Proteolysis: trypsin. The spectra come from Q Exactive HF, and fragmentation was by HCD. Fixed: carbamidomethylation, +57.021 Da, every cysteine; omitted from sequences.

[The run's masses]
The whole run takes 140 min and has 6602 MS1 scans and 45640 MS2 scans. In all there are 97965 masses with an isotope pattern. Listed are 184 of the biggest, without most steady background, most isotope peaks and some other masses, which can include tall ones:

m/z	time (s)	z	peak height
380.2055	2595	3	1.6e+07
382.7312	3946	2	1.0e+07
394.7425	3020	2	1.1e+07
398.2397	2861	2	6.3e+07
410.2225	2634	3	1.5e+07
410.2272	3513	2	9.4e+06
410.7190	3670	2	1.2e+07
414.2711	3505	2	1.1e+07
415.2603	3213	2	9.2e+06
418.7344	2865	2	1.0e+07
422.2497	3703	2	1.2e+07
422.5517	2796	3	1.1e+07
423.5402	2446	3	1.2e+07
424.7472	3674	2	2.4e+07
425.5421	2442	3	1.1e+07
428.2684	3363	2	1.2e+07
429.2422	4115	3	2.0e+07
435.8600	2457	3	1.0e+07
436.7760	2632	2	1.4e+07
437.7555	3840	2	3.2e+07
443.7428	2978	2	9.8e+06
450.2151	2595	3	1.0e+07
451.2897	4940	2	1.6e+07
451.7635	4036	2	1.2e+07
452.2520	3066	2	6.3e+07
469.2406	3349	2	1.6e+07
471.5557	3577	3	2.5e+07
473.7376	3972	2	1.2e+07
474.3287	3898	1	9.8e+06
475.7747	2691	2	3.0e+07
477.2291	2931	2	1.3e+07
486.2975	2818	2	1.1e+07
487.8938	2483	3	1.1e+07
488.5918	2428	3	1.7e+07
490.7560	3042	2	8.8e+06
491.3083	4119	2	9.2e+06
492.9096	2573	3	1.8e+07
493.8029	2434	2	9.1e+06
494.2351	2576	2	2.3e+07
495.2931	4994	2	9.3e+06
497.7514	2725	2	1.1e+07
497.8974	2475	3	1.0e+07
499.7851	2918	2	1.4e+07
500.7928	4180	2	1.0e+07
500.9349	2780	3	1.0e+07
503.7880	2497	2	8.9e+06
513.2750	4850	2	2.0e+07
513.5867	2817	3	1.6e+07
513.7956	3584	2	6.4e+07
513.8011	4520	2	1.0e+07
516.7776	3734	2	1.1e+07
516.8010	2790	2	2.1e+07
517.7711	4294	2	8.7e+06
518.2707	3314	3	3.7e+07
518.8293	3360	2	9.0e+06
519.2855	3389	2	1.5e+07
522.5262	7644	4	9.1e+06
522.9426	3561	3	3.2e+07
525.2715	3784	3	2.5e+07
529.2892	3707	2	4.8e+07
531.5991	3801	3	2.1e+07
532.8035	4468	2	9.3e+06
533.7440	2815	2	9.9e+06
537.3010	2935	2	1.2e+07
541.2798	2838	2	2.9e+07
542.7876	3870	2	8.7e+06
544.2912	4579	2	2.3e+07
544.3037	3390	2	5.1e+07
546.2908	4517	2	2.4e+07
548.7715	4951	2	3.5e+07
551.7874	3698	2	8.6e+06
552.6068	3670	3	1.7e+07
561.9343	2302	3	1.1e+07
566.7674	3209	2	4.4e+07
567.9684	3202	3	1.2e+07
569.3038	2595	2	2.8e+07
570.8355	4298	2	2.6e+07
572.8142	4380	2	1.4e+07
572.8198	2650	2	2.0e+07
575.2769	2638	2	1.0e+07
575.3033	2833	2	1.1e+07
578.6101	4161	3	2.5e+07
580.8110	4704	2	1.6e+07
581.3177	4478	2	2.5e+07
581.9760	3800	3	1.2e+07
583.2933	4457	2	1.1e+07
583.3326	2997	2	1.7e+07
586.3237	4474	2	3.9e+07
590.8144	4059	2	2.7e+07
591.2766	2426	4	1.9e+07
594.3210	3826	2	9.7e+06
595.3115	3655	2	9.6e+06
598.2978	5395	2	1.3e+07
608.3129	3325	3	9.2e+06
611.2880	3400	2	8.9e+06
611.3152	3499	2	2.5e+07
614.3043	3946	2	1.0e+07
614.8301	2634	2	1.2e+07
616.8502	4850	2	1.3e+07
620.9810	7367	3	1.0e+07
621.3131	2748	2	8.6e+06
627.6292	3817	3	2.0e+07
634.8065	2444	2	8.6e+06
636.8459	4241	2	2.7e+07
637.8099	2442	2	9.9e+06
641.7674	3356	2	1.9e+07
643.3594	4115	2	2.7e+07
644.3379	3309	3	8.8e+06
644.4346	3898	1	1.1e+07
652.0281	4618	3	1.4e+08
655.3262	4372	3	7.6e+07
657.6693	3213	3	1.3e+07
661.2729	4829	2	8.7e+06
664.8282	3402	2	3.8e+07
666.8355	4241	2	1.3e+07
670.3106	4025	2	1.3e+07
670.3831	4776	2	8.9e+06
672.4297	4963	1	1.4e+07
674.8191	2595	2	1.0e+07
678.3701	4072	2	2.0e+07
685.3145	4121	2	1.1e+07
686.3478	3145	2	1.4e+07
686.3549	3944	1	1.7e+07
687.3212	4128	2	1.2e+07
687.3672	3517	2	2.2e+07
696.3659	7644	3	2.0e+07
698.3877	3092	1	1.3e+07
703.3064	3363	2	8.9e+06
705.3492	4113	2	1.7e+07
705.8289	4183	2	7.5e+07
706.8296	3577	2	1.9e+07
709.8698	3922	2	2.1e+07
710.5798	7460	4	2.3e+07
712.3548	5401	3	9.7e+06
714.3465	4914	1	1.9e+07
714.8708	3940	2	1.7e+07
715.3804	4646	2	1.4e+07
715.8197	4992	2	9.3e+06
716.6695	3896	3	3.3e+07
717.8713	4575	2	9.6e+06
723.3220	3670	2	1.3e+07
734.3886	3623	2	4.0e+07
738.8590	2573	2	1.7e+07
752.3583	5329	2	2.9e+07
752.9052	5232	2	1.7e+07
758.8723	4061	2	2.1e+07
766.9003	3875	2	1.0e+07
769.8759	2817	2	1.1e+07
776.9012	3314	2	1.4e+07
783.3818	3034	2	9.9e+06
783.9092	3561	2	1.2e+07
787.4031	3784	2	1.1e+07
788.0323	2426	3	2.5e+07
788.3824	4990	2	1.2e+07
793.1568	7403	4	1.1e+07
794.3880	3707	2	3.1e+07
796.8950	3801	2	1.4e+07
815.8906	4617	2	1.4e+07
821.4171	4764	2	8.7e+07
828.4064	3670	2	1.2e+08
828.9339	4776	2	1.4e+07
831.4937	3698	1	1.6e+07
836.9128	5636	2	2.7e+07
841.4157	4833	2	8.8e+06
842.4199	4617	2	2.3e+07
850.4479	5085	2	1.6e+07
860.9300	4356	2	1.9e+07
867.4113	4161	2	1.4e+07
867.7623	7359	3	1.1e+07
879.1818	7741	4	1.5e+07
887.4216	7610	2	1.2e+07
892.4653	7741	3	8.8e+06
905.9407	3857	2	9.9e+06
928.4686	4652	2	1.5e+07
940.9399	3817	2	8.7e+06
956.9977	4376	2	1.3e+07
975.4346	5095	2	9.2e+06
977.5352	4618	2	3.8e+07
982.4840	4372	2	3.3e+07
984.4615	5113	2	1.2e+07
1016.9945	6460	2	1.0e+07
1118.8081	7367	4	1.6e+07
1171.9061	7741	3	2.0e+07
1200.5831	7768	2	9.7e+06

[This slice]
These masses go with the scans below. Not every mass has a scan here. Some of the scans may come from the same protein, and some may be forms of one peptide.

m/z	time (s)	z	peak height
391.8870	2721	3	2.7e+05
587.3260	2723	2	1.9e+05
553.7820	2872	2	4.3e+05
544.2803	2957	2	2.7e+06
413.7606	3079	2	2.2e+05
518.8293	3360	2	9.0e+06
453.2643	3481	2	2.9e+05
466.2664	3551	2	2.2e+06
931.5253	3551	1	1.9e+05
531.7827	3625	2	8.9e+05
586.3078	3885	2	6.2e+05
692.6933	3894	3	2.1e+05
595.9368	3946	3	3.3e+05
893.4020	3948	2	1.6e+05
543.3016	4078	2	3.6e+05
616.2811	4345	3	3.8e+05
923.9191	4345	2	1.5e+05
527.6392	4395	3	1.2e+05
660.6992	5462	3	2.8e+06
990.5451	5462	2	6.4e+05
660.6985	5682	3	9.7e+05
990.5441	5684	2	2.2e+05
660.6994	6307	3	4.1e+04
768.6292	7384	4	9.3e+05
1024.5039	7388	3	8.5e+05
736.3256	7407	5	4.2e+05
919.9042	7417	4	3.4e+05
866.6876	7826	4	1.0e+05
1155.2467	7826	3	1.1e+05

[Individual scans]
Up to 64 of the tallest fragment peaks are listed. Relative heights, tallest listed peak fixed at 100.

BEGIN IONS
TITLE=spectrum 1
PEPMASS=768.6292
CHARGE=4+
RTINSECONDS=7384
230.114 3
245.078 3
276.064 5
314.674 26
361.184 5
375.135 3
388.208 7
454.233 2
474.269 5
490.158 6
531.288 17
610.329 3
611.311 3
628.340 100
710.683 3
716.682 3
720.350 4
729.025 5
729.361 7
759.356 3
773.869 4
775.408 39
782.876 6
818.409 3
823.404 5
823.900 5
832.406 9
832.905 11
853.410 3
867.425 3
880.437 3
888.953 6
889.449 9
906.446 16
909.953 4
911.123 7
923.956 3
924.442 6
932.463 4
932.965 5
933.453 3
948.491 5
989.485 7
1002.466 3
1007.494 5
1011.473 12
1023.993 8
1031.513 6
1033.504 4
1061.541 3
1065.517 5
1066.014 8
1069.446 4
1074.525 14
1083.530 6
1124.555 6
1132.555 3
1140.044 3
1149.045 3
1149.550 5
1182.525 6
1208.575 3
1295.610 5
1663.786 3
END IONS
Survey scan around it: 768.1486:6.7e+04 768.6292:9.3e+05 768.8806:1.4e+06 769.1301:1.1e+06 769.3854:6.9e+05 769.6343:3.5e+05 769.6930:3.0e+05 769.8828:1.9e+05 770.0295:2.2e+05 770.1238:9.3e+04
Proposed peptide: CDVDIRKDLYANTVLSGGSTMFPGIADR
Confidence: very strong
Other possibilities: nothing close
Annotation:
- 276.064: b2
- 314.674: y6^2
- 361.184: y3
- 375.135: b3
- 388.208: y7^2
- 454.233: internal PGIAD
- 474.269: y4
- 490.158: b4
- 531.288: y5
- 610.329: y6-H2O
- 611.311: y6-NH3
- 628.340: y6
- 759.356: b6
- 773.869: b13-H2O^2
- 775.408: y7
- 782.876: b13^2
- 823.404: b14-H2O^2
- 823.900: b14-NH3^2
- 832.406: b14^2
- 832.905: b14^2 13C
- 853.410: y17-NH3^2
- 880.437: b15-NH3^2
- 888.953: b15^2
- 889.449: b15^2 13C
- 906.446: y8
- 923.956: b16-NH3^2
- 932.463: b16^2
- 932.965: b16^2 13C
- 989.485: b18^2
- 1002.466: b8
- 1007.494: y9
- 1023.993: b19-H2O^2
- 1074.525: b20-H2O^2
- 1083.530: b20^2
- 1140.044: b21-H2O^2
- 1149.045: b21^2
- 1149.550: b21^2 13C
- 1208.575: y12
- 1295.610: y13
- 1663.786: b14

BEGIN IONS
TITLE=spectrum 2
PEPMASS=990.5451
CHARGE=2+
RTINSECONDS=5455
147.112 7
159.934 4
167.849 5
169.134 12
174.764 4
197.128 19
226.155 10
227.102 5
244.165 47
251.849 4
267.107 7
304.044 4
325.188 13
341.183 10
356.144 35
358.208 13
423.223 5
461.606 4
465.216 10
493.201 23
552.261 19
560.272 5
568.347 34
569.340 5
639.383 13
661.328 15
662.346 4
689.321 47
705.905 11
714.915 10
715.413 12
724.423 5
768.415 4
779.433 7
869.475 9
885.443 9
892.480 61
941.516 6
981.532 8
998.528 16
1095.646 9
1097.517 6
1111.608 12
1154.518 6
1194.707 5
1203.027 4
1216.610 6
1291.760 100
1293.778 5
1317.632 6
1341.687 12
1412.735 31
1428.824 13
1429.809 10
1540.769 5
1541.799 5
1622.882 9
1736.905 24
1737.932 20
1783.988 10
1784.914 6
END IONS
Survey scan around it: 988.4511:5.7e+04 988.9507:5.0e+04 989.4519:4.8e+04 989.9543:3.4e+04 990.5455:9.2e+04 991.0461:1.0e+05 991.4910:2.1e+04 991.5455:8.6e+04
Proposed peptide: VPPEEHPVLLTEAPLNPK
Confidence: very strong
Other possibilities: nothing close
Annotation:
- 147.112: y1
- 169.134: a2
- 197.128: b2
- 226.155: y2-H2O
- 227.102: internal PE
- 244.165: y2
- 267.107: internal EH
- 325.188: internal PLN
- 341.183: y3-NH3
- 356.144: internal PEE
- 358.208: y3
- 423.223: b4
- 493.201: internal PEEH
- 552.261: b5
- 568.347: y5
- 639.383: y6
- 661.328: a6
- 662.346: b12-H2O^2
- 689.321: b6
- 705.905: y13-H2O^2
- 714.915: y13^2
- 715.413: y13^2 13C
- 768.415: y7
- 779.433: y14^2
- 869.475: y8
- 885.443: b8
- 892.480: y16^2
- 981.532: p-H2O^2
- 998.528: b9
- 1095.646: y10
- 1111.608: b10
- 1194.707: y11
- 1291.760: y12
- 1341.687: b12
- 1412.735: b13
- 1428.824: y13
- 1622.882: b15
- 1736.905: b16
- 1783.988: y16

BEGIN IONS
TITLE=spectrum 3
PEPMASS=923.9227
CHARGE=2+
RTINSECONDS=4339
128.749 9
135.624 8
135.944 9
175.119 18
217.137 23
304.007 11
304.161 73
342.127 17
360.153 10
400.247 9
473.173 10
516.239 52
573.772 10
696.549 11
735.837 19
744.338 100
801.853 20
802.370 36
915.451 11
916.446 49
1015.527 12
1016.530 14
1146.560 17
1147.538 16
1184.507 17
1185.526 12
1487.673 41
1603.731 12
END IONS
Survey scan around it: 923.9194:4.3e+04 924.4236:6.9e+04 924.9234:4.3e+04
Proposed peptide: MLDPEDMVNSAKPDER
Confidence: very strong
Other possibilities: nothing close
Annotation:
- 175.119: y1
- 217.137: a2
- 304.161: y2
- 342.127: internal DPE
- 360.153: b3
- 516.239: y4
- 573.772: y10^2
- 735.837: y13-NH3^2
- 744.338: y13^2
- 801.853: y14^2
- 916.446: y8
- 1015.527: y9
- 1016.530: y9 13C
- 1146.560: y10
- 1487.673: y13

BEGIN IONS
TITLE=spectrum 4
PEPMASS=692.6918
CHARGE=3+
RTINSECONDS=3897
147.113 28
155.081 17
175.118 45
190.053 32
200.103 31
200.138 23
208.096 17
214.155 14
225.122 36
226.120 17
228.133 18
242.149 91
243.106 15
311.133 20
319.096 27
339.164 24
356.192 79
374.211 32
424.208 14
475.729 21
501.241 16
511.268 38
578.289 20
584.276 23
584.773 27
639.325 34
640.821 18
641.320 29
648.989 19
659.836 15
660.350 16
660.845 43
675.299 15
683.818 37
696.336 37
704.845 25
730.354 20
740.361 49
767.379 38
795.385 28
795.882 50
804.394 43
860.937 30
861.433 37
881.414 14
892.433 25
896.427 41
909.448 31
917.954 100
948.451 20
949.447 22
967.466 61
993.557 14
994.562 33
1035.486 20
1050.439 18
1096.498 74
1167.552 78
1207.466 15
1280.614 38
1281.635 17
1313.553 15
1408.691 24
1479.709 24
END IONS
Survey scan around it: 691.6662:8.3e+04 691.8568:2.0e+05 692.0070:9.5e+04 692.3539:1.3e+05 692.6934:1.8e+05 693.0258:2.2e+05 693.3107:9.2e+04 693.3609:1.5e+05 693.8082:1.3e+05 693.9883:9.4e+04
Proposed peptide: VQQLQAQLAEAEQQHAQR
Confidence: very strong
Other possibilities: nothing close
Annotation:
- 175.118: y1
- 200.103: internal QA
- 200.138: a2
- 214.155: internal QL-CO
- 228.133: b2
- 242.149: internal QL
- 339.164: b3-NH3
- 356.192: b3
- 374.211: y3
- 475.729: y8-NH3^2
- 511.268: y4
- 584.276: y10^2
- 584.773: y10^2 13C
- 639.325: y5
- 640.821: y11^2
- 696.336: y12-NH3^2
- 704.845: y12^2
- 740.361: y13^2
- 767.379: y6
- 795.385: y14-H2O^2
- 795.882: y14-NH3^2
- 804.394: y14^2
- 860.937: y15^2
- 861.433: y15^2 13C
- 896.427: y7
- 949.447: y8-H2O
- 967.466: y8
- 1096.498: y9
- 1167.552: y10
- 1280.614: y11
- 1408.691: y12
- 1479.709: y13

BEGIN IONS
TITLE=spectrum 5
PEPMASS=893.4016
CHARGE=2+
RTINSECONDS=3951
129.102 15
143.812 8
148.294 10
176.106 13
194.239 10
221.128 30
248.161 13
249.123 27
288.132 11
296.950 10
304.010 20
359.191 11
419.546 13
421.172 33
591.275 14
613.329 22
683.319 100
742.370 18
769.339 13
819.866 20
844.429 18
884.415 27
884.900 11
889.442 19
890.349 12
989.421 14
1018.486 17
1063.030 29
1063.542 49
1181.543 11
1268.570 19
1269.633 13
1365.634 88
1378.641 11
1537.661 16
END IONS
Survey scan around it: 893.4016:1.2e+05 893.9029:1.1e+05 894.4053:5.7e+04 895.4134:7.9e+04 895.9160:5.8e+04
Proposed peptide: FTGDPSYEFEHVETK
Confidence: very strong
Other possibilities: nothing close
Annotation:
- 129.102: y1-H2O
- 221.128: a2
- 248.161: y2
- 249.123: b2
- 288.132: b3-H2O
- 359.191: y3-H2O
- 421.172: b4
- 591.275: y9^2
- 613.329: y5
- 683.319: y11^2
- 742.370: y6
- 769.339: y13^2
- 819.866: y14^2
- 889.442: y7
- 1018.486: y8
- 1181.543: y9
- 1268.570: y10
- 1365.634: y11
- 1537.661: y13

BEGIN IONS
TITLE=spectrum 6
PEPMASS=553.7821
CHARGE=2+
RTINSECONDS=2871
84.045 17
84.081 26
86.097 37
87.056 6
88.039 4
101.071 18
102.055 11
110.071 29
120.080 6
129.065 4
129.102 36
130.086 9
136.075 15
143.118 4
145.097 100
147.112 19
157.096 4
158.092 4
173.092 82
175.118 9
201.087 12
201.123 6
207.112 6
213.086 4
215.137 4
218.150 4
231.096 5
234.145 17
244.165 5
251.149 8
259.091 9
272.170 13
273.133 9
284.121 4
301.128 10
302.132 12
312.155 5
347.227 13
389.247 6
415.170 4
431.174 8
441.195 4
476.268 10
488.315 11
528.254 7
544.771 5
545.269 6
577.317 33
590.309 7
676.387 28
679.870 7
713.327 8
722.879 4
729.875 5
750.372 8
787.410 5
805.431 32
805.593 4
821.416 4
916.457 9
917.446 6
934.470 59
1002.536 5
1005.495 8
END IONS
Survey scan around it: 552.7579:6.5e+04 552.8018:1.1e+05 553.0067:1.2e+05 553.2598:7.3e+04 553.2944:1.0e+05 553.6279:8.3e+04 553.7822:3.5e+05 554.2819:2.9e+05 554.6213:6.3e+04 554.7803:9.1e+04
Proposed peptide: TAEEVETLSK
Confidence: very strong
Other possibilities: nothing close
Annotation:
- 84.045: Imm-E-H2O
- 84.081: Imm-K-NH3
- 86.097: Imm-L/I
- 102.055: Imm-E
- 129.102: y1-H2O
- 130.086: y1-NH3
- 145.097: a2
- 147.112: y1
- 173.092: b2
- 201.087: internal AE
- 201.123: internal LS
- 213.086: internal ET-H2O
- 215.137: internal TL
- 231.096: internal ET
- 234.145: y2
- 259.091: internal EE
- 284.121: b3-H2O
- 302.132: b3
- 347.227: y3
- 431.174: b4
- 544.771: p-H2O^2
- 545.269: p-NH3^2
- 577.317: y5
- 676.387: y6
- 787.410: y7-H2O
- 805.431: y7
- 916.457: y8-H2O
- 917.446: y8-NH3
- 934.470: y8
- 1005.495: y9

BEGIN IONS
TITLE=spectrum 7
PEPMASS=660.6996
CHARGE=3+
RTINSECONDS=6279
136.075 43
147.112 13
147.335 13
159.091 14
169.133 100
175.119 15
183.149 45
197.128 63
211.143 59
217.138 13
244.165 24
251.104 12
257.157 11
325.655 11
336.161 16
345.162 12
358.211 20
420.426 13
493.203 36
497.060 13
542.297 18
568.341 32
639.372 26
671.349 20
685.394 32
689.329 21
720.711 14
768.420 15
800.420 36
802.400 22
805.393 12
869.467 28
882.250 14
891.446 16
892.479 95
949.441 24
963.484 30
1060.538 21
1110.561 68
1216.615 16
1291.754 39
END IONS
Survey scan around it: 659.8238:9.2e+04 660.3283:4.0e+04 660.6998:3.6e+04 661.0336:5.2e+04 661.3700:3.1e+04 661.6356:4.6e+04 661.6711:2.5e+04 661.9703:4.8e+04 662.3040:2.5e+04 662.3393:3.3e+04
Same neutral mass as scan 2, at another charge, but 14 min later. Recurring here: scan 2's y2, y3, y5, y6, y7, y8, y12 and y16^2.
Proposed peptide: VPPEEHPVLLTEAPLNPK
Confidence: very strong
Other possibilities: nothing close
Annotation:
- 147.112: y1
- 169.133: a2
- 183.149: internal PL-CO
- 197.128: b2
- 211.143: internal PL
- 244.165: y2
- 336.161: b6-H2O^2
- 345.162: b6^2
- 358.211: y3
- 493.203: internal PEEH
- 568.341: y5
- 639.372: y6
- 671.349: b12^2
- 689.329: b6
- 768.420: y7
- 869.467: y8
- 892.479: y16^2
- 1291.754: y12

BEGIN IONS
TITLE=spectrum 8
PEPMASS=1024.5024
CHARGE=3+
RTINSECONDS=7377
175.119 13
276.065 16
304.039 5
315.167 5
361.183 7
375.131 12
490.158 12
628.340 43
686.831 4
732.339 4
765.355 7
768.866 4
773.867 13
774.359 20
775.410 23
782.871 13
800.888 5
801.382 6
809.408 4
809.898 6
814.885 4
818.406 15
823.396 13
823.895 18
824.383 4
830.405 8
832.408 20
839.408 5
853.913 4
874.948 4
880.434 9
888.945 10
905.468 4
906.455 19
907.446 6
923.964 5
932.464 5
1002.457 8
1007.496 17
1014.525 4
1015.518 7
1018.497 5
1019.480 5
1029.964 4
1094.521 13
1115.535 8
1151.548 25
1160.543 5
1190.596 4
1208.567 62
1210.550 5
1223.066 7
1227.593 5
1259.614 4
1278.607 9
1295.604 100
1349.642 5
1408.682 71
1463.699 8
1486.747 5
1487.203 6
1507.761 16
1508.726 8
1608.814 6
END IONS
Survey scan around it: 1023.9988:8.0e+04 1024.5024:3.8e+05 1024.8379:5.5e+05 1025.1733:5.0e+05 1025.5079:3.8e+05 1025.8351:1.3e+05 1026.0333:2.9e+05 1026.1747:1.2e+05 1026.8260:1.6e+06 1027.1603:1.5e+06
Same neutral mass as scan 1, in a different charge state and at about the same time. Shared peaks include scan 1's b16^2, y3, y6, y7, y8, y9, y12 and y13.
Proposed peptide: CDVDIRKDLYANTVLSGGSTMFPGIADR
Confidence: very strong
Other possibilities: nothing close
Annotation:
- 175.119: y1
- 276.065: b2
- 315.167: internal NTV
- 361.183: y3
- 375.131: b3
- 490.158: b4
- 628.340: y6
- 732.339: b12^2
- 773.867: b13-H2O^2
- 774.359: b13-NH3^2
- 775.410: y7
- 782.871: b13^2
- 823.396: b14-H2O^2
- 823.895: b14-NH3^2
- 832.408: b14^2
- 880.434: b15-NH3^2
- 888.945: b15^2
- 906.455: y8
- 923.964: b16-NH3^2
- 932.464: b16^2
- 1002.457: b8
- 1007.496: y9
- 1018.497: p-H2O^3
- 1094.521: y10
- 1115.535: b9
- 1151.548: y11
- 1208.567: y12
- 1278.607: b10
- 1295.604: y13
- 1349.642: b11
- 1408.682: y14
- 1463.699: b12
- 1507.761: y15
- 1608.814: y16

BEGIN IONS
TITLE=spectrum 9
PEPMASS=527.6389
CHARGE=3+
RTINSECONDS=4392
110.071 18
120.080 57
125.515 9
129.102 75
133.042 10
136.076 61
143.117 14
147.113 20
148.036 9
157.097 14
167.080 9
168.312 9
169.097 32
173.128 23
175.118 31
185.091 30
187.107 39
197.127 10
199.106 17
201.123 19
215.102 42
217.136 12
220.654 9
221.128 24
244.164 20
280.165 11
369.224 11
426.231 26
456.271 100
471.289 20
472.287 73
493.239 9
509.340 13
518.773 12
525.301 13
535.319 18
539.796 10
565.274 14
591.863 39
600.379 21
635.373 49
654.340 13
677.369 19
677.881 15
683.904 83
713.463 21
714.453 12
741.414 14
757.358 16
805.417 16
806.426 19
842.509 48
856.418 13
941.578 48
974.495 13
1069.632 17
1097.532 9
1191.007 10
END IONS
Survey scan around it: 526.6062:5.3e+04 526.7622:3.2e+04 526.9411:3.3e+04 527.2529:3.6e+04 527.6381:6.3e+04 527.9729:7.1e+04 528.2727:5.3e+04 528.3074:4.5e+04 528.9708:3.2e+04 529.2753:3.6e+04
Proposed peptide: VDPSLQVE(me)VKPSIR
Confidence: weak
Other possibilities: VDPSLQVEVK(me)PSIR (very weak)
Same sequence; the site is what is uncertain.
Annotation, taking the likeliest candidate:
- 175.118: y1
- 187.107: a2
- 215.102: b2
- 426.231: internal PSLQ
- 456.271: y12^3
- 471.289: y8^2
- 472.287: y4
- 525.301: internal PSLQV
- 535.319: y9^2
- 591.863: y10^2
- 600.379: y5
- 635.373: y11^2
- 683.904: y12^2
- 741.414: y13^2
- 842.509: y7
- 941.578: y8
- 1069.632: y9

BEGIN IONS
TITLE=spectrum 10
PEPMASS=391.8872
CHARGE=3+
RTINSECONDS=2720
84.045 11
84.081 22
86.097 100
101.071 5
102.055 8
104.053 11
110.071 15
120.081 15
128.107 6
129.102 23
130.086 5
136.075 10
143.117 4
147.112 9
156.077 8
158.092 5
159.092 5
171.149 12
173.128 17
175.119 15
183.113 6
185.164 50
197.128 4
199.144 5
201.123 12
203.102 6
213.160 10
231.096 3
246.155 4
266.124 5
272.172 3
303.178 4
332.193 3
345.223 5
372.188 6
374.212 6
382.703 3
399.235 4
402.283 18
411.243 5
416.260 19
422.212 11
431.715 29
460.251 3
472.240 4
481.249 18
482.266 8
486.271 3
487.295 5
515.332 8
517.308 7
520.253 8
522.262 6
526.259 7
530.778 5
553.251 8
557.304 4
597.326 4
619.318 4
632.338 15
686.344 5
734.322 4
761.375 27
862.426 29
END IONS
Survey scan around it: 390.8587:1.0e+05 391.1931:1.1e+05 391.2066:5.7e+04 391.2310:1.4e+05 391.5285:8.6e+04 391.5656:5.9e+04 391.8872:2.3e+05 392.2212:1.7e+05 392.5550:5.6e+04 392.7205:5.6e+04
Proposed peptide: LVVTEDDVRK
Confidence: very strong
Other possibilities: nothing close
Annotation:
- 84.045: Imm-E-H2O
- 84.081: Imm-K-NH3
- 86.097: Imm-L/I
- 102.055: Imm-E
- 129.102: y1-H2O
- 130.086: y1-NH3
- 147.112: y1
- 171.149: internal VV-CO
- 173.128: internal VT-CO
- 183.113: internal VT-H2O
- 185.164: a2
- 199.144: internal VV
- 201.123: internal VT
- 203.102: internal TE-CO
- 213.160: b2
- 231.096: internal TE
- 372.188: y6-H2O^2
- 402.283: y3
- 431.715: y7^2
- 472.240: y8-H2O^2
- 481.249: y8^2
- 517.308: y4
- 522.262: y9-NH3^2
- 530.778: y9^2
- 632.338: y5
- 761.375: y6
- 862.426: y7

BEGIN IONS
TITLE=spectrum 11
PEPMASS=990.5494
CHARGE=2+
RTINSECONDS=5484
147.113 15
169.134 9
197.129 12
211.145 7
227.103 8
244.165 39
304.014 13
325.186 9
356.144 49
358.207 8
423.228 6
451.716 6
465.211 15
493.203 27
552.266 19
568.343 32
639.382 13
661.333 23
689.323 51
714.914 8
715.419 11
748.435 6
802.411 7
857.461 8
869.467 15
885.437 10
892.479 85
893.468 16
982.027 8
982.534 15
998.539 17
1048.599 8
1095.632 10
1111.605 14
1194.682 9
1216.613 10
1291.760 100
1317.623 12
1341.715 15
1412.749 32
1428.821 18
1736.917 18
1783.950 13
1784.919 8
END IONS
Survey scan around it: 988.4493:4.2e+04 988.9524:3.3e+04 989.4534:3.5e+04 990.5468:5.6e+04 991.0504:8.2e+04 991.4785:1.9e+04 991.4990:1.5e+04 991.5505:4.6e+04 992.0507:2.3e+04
The same neutral mass as scan 7, at another charge, but 13 min earlier. The peaks in common include scan 7's y1, y2, y3, y5, y6, y8, y12 and y16^2.
Proposed peptide: VPPEEHPVLLTEAPLNPK
Confidence: very strong
Other possibilities: nothing close
Annotation:
- 147.113: y1
- 169.134: a2
- 197.129: b2
- 211.145: internal PL
- 227.103: internal PE
- 244.165: y2
- 325.186: internal PLN
- 356.144: internal PEE
- 358.207: y3
- 423.228: b4
- 493.203: internal PEEH
- 552.266: b5
- 568.343: y5
- 639.382: y6
- 661.333: a6
- 689.323: b6
- 714.914: y13^2
- 715.419: y13^2 13C
- 869.467: y8
- 885.437: b8
- 892.479: y16^2
- 982.027: p-NH3^2
- 982.534: p-NH3^2 13C
- 998.539: b9
- 1095.632: y10
- 1111.605: b10
- 1291.760: y12
- 1341.715: b12
- 1412.749: b13
- 1428.821: y13
- 1736.917: b16
- 1783.950: y16

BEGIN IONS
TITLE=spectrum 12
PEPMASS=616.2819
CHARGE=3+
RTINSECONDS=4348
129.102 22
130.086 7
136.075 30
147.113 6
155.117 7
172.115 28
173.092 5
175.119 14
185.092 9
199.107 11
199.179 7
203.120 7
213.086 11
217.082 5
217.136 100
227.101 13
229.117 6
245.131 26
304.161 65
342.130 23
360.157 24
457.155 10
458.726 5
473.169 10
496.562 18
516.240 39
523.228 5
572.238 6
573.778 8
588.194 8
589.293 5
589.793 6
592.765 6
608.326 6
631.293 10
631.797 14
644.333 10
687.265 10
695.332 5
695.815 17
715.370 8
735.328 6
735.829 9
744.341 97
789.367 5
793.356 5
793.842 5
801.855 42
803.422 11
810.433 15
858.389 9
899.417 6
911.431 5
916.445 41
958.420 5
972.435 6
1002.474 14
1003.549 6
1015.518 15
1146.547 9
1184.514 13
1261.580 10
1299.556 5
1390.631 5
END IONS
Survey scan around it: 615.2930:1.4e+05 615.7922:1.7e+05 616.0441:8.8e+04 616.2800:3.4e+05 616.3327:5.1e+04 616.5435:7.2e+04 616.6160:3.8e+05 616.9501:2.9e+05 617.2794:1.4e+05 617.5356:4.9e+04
Same neutral mass as scan 3, at another charge and at about the same time. Shared peaks include that scan's y2, y4, y8, y9, y10, y10^2, y13^2 and y14^2.
Proposed peptide: MLDPEDMVNSAKPDER
Confidence: very strong
Other possibilities: nothing close
Annotation:
- 175.119: y1
- 185.092: internal DP-CO
- 199.107: internal PE-CO
- 213.086: internal DP
- 217.136: a2
- 227.101: internal PE
- 229.117: internal LD
- 245.131: b2
- 304.161: y2
- 342.130: internal DPE
- 360.157: b3
- 457.155: internal DPED
- 458.726: y8^2
- 473.169: internal PEDM
- 496.562: y13^3
- 516.240: y4
- 572.238: internal PEDMV
- 573.778: y10^2
- 631.293: y11^2
- 631.797: y11^2 13C
- 644.333: y5
- 695.815: y12^2
- 715.370: y6
- 735.328: y13-H2O^2
- 735.829: y13-NH3^2
- 744.341: y13^2
- 801.855: y14^2
- 858.389: y15^2
- 899.417: y8-NH3
- 916.445: y8
- 1015.518: y9
- 1146.547: y10
- 1261.580: y11
- 1390.631: y12

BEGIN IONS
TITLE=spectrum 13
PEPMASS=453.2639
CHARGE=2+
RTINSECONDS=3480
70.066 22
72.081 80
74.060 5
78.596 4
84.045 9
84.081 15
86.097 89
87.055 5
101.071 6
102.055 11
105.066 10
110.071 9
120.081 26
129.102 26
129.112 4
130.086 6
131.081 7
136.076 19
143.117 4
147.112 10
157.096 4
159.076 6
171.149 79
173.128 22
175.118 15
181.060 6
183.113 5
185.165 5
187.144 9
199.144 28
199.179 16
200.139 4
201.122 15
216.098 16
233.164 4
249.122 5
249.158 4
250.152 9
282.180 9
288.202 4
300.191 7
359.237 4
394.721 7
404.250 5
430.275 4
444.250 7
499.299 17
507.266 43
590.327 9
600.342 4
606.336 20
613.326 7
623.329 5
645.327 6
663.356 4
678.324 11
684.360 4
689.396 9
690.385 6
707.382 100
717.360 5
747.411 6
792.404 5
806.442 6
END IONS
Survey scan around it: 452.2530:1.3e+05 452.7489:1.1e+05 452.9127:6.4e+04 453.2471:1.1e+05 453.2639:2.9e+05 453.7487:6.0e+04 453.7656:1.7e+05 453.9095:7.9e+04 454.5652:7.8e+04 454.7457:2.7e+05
Proposed peptide: VVTVGQFR
Confidence: moderate
Other possibilities: nothing close
Annotation:
- 72.081: Imm-V
- 74.060: Imm-T
- 84.045: Imm-Q-NH3
- 101.071: Imm-Q
- 120.081: Imm-F
- 129.102: internal VG-CO
- 129.112: Imm-R
- 157.096: internal VG
- 171.149: a2
- 173.128: internal VT-CO
- 175.118: y1
- 183.113: internal VT-H2O
- 199.144: b2
- 201.122: internal VT
- 282.180: b3-H2O
- 300.191: b3
- 394.721: y7-H2O^2
- 507.266: y4
- 606.336: y5
- 707.382: y6

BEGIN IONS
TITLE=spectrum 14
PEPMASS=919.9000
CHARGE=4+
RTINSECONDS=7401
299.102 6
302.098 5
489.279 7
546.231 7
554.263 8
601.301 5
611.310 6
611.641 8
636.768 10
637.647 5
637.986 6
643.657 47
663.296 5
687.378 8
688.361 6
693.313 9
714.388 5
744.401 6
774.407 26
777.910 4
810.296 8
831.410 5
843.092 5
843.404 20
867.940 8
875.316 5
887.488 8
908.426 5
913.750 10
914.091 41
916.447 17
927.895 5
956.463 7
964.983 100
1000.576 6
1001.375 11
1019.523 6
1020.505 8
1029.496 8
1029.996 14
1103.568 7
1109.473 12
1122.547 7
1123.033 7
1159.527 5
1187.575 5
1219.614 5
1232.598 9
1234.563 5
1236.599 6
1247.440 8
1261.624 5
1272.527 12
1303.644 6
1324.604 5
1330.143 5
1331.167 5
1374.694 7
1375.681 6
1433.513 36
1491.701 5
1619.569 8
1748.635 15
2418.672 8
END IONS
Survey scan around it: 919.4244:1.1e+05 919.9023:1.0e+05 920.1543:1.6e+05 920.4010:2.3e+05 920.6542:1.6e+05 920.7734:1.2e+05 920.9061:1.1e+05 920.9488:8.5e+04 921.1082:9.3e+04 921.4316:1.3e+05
Proposed peptide: KPDDWDDEMDGEWEPPMIDNPEYKGEWKPK
Confidence: strong
Other possibilities: nothing close
Annotation:
- 302.098: internal DGE
- 554.263: internal PPMID
- 611.310: y15^3
- 611.641: y15^3 13C
- 643.657: y16^3
- 687.378: y5
- 688.361: y11^2
- 744.401: y6
- 810.296: b13^2
- 867.940: y14^2
- 916.447: y15^2
- 956.463: y16-NH3^2
- 964.983: y16^2
- 1001.375: b8
- 1020.505: y17-H2O^2
- 1029.496: y17^2
- 1029.996: y17^2 13C
- 1122.547: y18^2
- 1247.440: b10
- 1375.681: y11
- 1433.513: b12
- 1619.569: b13
- 1748.635: b14

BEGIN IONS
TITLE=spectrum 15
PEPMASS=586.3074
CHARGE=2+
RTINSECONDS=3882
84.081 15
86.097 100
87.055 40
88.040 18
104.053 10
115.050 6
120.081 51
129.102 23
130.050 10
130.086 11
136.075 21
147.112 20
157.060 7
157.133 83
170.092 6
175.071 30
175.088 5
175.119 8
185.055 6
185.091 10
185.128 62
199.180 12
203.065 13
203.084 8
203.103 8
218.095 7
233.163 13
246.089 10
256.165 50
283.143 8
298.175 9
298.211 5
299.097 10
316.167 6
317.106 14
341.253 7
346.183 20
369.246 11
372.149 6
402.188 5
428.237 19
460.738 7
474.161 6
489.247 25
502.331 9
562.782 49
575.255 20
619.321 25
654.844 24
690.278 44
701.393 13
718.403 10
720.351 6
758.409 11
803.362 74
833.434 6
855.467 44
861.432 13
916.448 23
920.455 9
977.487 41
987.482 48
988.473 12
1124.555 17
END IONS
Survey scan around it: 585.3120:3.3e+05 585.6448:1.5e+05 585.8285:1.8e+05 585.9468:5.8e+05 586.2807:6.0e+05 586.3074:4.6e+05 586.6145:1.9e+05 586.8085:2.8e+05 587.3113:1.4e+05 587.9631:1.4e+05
Proposed peptide: AIAILDNDGNR
Confidence: very strong
Other possibilities: nothing close
Annotation:
- 86.097: Imm-L/I
- 87.055: Imm-N
- 88.040: Imm-D
- 157.133: a2
- 175.119: y1
- 185.128: b2
- 256.165: b3
- 298.211: internal IAI
- 341.253: a4
- 346.183: y3
- 369.246: b4
- 402.188: y7^2
- 575.255: y5
- 690.278: y6
- 803.362: y7
- 916.448: y8
- 987.482: y9

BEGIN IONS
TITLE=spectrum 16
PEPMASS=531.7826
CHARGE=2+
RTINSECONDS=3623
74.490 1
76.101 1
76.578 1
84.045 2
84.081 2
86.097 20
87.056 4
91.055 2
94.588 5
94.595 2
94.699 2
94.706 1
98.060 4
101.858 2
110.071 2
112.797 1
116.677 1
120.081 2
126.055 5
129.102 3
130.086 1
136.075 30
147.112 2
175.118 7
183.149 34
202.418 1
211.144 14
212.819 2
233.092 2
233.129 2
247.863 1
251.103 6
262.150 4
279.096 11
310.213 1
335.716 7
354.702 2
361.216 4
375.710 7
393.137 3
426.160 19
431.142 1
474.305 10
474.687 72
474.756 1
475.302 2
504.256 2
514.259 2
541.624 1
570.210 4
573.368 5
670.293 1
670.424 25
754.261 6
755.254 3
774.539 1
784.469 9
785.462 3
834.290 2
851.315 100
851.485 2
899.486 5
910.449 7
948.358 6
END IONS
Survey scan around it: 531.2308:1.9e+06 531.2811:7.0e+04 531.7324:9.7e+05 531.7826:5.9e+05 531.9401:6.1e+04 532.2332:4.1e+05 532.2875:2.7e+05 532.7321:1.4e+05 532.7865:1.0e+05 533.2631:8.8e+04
Proposed peptide: YDNPVLVSR
Confidence: very strong
Other possibilities: nothing close
Annotation:
- 86.097: Imm-L/I
- 87.056: Imm-N
- 136.075: Imm-Y
- 175.118: y1
- 251.103: a2
- 262.150: y2
- 279.096: b2
- 310.213: internal PVL
- 335.716: y6^2
- 361.216: y3
- 393.137: b3
- 474.305: y4
- 573.368: y5
- 670.424: y6
- 784.469: y7
- 899.486: y8

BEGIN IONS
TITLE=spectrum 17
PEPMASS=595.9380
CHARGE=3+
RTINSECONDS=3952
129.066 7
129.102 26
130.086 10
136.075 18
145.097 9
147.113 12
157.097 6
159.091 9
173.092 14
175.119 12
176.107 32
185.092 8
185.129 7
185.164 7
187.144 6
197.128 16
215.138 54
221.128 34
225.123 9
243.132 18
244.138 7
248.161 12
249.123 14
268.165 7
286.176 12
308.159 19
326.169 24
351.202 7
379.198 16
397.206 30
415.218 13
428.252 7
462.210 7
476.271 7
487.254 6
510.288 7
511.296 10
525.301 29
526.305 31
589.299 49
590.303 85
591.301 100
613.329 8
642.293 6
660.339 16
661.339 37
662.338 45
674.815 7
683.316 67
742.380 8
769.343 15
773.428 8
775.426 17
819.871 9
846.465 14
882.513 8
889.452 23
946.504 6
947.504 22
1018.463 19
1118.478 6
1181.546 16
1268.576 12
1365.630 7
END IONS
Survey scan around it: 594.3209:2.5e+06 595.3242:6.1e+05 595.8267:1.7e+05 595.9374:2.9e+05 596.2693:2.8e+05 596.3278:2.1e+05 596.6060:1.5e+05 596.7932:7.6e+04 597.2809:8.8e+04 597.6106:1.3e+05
Same neutral mass as scan 5, in a different charge state and at about the same time. Recurring here: that scan's y2, y5, y9, y10, y11, y11^2, y13^2 and y14^2.
Proposed peptide: FTGDPSYEFEHVETK
Confidence: very strong
Other possibilities: nothing close
Annotation:
- 129.102: y1-H2O
- 130.086: y1-NH3
- 136.075: Imm-Y
- 147.113: y1
- 221.128: a2
- 248.161: y2
- 249.123: b2
- 476.271: y4
- 613.329: y5
- 683.316: y11^2
- 769.343: y13^2
- 819.871: y14^2
- 1181.546: y9
- 1268.576: y10
- 1365.630: y11

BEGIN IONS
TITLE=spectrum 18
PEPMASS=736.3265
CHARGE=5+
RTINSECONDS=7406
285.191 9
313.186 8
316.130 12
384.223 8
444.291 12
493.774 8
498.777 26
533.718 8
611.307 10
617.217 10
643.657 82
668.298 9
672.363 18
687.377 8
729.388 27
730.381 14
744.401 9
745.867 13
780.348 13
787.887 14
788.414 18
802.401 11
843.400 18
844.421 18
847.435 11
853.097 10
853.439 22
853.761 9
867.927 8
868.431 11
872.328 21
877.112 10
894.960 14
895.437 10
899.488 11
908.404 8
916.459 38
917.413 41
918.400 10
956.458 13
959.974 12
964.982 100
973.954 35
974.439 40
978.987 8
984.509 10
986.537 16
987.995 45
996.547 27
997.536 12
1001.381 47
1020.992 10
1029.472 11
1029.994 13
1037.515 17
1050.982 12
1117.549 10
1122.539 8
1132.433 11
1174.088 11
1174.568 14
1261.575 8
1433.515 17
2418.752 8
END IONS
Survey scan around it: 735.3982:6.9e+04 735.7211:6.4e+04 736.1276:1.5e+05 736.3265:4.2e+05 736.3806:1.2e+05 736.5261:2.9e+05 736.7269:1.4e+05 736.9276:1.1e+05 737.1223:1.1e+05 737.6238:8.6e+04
Proposed peptide: KPDDWDDEMDGEWEPPMIDNPEYKGEWKPK with an M+1 precursor
Confidence: strong
Other possibilities: nothing close
Annotation:
- 313.186: a3
- 611.307: y15^3
- 643.657: y16^3
- 687.377: y5
- 744.401: y6
- 745.867: y12^2
- 802.401: y13^2
- 867.927: y14^2
- 868.431: y14^2 13C
- 872.328: b7
- 916.459: y15^2
- 956.458: y16-NH3^2
- 964.982: y16^2
- 1001.381: b8
- 1020.992: y17-NH3^2
- 1122.539: y18^2
- 1132.433: b9
- 1433.515: b12

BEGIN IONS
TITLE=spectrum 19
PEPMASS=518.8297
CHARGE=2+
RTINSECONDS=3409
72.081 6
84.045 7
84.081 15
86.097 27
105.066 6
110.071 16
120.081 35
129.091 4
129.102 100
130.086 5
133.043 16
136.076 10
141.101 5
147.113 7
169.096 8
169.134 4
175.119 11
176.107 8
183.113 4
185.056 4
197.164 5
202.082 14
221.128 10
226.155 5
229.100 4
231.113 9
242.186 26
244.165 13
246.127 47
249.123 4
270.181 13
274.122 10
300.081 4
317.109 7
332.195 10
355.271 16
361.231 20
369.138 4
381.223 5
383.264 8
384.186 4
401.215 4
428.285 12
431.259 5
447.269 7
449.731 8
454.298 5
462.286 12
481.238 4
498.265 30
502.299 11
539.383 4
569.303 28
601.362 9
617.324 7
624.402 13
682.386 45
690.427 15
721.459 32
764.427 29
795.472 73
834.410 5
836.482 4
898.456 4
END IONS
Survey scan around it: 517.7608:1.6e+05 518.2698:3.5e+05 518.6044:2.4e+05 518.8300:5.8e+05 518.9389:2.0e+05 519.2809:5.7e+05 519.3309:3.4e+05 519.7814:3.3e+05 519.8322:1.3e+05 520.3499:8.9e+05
Proposed peptide: IKIIAPPER
Confidence: moderate
Other possibilities: IKILAPPER (very weak)
These differ only by I and L, which have the same mass.
Annotation, taking the likeliest candidate:
- 84.045: Imm-E-H2O
- 84.081: Imm-K-NH3
- 86.097: Imm-L/I
- 175.119: y1
- 242.186: b2
- 355.271: b3
- 384.186: y3-NH3
- 401.215: y3
- 462.286: y8^2
- 481.238: y4-NH3
- 498.265: y4
- 569.303: y5
- 682.386: y6
- 795.472: y7

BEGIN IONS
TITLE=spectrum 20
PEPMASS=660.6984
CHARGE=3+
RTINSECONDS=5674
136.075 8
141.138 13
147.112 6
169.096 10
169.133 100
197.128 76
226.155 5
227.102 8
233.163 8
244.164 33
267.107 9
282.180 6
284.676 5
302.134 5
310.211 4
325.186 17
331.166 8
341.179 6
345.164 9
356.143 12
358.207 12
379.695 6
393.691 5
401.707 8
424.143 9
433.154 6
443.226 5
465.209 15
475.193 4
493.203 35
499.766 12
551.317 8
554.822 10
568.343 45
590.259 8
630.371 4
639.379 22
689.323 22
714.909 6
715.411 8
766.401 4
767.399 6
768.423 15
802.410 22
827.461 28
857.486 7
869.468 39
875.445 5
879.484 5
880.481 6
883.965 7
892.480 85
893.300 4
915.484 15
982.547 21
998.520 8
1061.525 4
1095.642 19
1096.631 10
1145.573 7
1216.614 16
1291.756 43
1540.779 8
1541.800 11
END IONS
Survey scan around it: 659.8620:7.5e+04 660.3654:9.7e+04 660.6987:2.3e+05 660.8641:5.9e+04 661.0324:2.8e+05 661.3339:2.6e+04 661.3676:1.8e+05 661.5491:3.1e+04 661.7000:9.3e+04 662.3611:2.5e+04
Same neutral mass as scan 2, in a different charge state, but 4 min later. Shared peaks include scan 2's y5, y6, y7, y8, y10, y12, y13^2 and y16^2.
Proposed peptide: VPPEEHPVLLTEAPLNPK
Confidence: very strong
Other possibilities: nothing close
Annotation:
- 147.112: y1
- 169.096: internal AP
- 169.133: a2
- 197.128: b2
- 226.155: y2-H2O
- 227.102: internal PE
- 244.164: y2
- 267.107: internal EH
- 282.180: internal APL
- 284.676: y5^2
- 302.134: internal TEA
- 310.211: internal PVL
- 325.186: internal PLN
- 341.179: y3-NH3
- 345.164: b6^2
- 356.143: internal PEE
- 358.207: y3
- 393.691: b7^2
- 443.226: b8^2
- 493.203: internal PEEH
- 499.766: b9^2
- 551.317: y5-NH3
- 568.343: y5
- 590.259: internal PPEEH
- 639.379: y6
- 689.323: b6
- 714.909: y13^2
- 715.411: y13^2 13C
- 768.423: y7
- 869.468: y8
- 883.965: y16-NH3^2
- 892.480: y16^2
- 982.547: y9
- 998.520: b9
- 1095.642: y10
- 1291.756: y12

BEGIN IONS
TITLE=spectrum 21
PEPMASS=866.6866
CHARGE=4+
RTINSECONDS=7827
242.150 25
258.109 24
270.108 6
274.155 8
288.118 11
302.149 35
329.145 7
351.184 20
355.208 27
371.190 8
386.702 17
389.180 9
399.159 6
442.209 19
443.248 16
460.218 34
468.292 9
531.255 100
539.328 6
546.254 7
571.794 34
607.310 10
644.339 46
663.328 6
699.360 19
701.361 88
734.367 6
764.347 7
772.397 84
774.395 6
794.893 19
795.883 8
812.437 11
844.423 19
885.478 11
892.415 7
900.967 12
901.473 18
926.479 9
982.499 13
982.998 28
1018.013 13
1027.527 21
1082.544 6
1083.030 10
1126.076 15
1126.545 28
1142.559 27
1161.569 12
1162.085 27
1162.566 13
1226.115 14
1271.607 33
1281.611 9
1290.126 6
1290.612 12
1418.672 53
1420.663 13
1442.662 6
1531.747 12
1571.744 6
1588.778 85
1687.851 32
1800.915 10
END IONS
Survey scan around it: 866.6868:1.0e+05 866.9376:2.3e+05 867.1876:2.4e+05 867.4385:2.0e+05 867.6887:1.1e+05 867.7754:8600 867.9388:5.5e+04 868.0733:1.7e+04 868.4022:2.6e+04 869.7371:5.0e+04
Proposed peptide: (+26)-FQSAAIGALQEASEAYLVGLFEDTNLCAIHAK
Confidence: strong
Other possibilities: nothing close
Annotation:
- 242.150: internal LQ
- 258.109: internal QE
- 270.108: internal EAS-H2O
- 274.155: a2
- 288.118: internal EAS
- 302.149: b2
- 329.145: internal QEA
- 355.208: y3
- 371.190: internal LQE
- 389.180: b3
- 442.209: b4-H2O
- 460.218: b4
- 468.292: y4
- 531.255: b5
- 539.328: y5
- 644.339: b6
- 699.360: y6
- 701.361: b7
- 772.397: b8
- 794.893: y14^2
- 812.437: y7
- 844.423: y15^2
- 885.478: b9
- 900.967: y16^2
- 901.473: y16^2 13C
- 926.479: y8
- 982.499: y17^2
- 982.998: y17^2 13C
- 1018.013: y18^2
- 1027.527: y9
- 1082.544: y19^2
- 1142.559: y10
- 1161.569: y21^2
- 1271.607: y11
- 1281.611: y23-NH3^2
- 1290.126: y23^2
- 1418.672: y12
- 1531.747: y13
- 1571.744: y14-NH3
- 1588.778: y14
- 1687.851: y15
- 1800.915: y16

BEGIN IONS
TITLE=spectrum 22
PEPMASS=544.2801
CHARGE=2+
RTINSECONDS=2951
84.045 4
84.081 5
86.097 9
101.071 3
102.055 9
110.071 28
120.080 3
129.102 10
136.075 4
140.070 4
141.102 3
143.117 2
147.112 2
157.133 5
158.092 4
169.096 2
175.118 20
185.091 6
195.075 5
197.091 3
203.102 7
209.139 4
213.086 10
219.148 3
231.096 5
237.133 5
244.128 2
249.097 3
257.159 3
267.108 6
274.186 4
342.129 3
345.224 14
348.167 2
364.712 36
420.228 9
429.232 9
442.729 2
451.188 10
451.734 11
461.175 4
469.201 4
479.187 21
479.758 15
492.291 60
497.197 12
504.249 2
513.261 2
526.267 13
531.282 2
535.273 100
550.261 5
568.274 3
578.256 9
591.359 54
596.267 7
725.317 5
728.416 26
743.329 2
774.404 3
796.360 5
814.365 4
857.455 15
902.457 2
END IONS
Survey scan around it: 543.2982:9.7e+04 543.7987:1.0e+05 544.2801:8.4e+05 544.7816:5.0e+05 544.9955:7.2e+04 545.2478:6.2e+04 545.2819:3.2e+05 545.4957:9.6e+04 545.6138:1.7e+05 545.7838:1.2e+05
Proposed peptide: TELHDFAVR
Confidence: very strong
Other possibilities: nothing close
Annotation:
- 84.045: Imm-E-H2O
- 86.097: Imm-L/I
- 102.055: Imm-E
- 110.071: Imm-H
- 120.080: Imm-F
- 158.092: y1-NH3
- 175.118: y1
- 203.102: a2
- 213.086: b2-H2O
- 231.096: b2
- 257.159: y2-NH3
- 274.186: y2
- 345.224: y3
- 420.228: y7-H2O^2
- 429.232: y7^2
- 492.291: y4
- 535.273: p-H2O^2
- 568.274: a5
- 578.256: b5-H2O
- 596.267: b5
- 725.317: b6-H2O
- 743.329: b6
- 796.360: b7-H2O
- 814.365: b7
- 857.455: y7

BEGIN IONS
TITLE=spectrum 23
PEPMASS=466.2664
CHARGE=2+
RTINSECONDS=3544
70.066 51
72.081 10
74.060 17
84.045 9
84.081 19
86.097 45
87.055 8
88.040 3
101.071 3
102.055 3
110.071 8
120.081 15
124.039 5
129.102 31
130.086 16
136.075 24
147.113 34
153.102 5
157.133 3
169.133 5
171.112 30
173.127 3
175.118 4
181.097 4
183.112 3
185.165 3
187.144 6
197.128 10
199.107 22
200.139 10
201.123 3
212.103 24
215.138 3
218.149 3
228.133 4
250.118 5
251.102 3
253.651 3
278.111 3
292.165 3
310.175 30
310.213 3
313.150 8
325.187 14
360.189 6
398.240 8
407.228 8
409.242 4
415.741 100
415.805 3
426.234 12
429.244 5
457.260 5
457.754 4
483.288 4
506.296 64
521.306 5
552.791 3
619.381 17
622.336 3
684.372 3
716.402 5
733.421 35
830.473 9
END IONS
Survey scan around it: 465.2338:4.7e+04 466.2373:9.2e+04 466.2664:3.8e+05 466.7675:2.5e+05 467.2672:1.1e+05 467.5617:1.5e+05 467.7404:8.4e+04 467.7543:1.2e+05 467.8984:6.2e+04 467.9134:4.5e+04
Proposed peptide: TPNIPVYK
Confidence: very strong
Other possibilities: nothing close
Annotation:
- 70.066: Imm-P
- 72.081: Imm-V
- 74.060: a1
- 84.081: Imm-K-NH3
- 86.097: Imm-L/I
- 87.055: Imm-N
- 129.102: y1-H2O
- 130.086: y1-NH3
- 136.075: Imm-Y
- 147.113: y1
- 169.133: internal PV-CO
- 171.112: a2
- 181.097: b2-H2O
- 197.128: internal PV
- 199.107: b2
- 200.139: internal NI-CO
- 212.103: internal PN
- 228.133: internal NI
- 253.651: y4^2
- 292.165: y2-H2O
- 310.175: y2
- 310.213: internal IPV
- 313.150: b3
- 325.187: internal PNI
- 360.189: internal PVY
- 398.240: a4
- 407.228: y7-NH3^2
- 409.242: y3
- 415.741: y7^2
- 426.234: b4
- 457.260: p-H2O^2
- 457.754: p-NH3^2
- 506.296: y4
- 521.306: internal PNIPV
- 619.381: y5
- 684.372: internal PNIPVY
- 716.402: y6-NH3
- 733.421: y6
- 830.473: y7

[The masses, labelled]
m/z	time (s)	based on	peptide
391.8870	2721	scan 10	LVVTEDDVRK
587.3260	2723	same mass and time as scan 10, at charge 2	LVVTEDDVRK
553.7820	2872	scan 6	TAEEVETLSK
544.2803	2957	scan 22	TELHDFAVR
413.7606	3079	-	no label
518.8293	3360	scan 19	IKIIAPPER (I or L uncertain)
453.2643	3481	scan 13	VVTVGQFR (uncertain)
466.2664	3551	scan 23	TPNIPVYK
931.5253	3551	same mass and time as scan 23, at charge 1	TPNIPVYK
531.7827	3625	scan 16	YDNPVLVSR
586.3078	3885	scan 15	AIAILDNDGNR
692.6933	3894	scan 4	VQQLQAQLAEAEQQHAQR
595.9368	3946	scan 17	FTGDPSYEFEHVETK
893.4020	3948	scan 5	FTGDPSYEFEHVETK
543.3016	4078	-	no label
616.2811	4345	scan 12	MLDPEDMVNSAKPDER
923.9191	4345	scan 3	MLDPEDMVNSAKPDER
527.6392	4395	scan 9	VDPSLQVE(me)VKPSIR (only a guess)
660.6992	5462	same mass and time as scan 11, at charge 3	VPPEEHPVLLTEAPLNPK
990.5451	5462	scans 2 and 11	VPPEEHPVLLTEAPLNPK
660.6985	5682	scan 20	VPPEEHPVLLTEAPLNPK
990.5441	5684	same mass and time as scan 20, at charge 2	VPPEEHPVLLTEAPLNPK
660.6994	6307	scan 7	VPPEEHPVLLTEAPLNPK
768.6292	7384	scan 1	CDVDIRKDLYANTVLSGGSTMFPGIADR
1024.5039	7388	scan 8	CDVDIRKDLYANTVLSGGSTMFPGIADR
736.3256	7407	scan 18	KPDDWDDEMDGEWEPPMIDNPEYKGEWKPK with an M+1 precursor
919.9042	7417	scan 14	KPDDWDDEMDGEWEPPMIDNPEYKGEWKPK
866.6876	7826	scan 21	(+26)-FQSAAIGALQEASEAYLVGLFEDTNLCAIHAK
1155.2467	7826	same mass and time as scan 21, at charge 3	(+26)-FQSAAIGALQEASEAYLVGLFEDTNLCAIHAK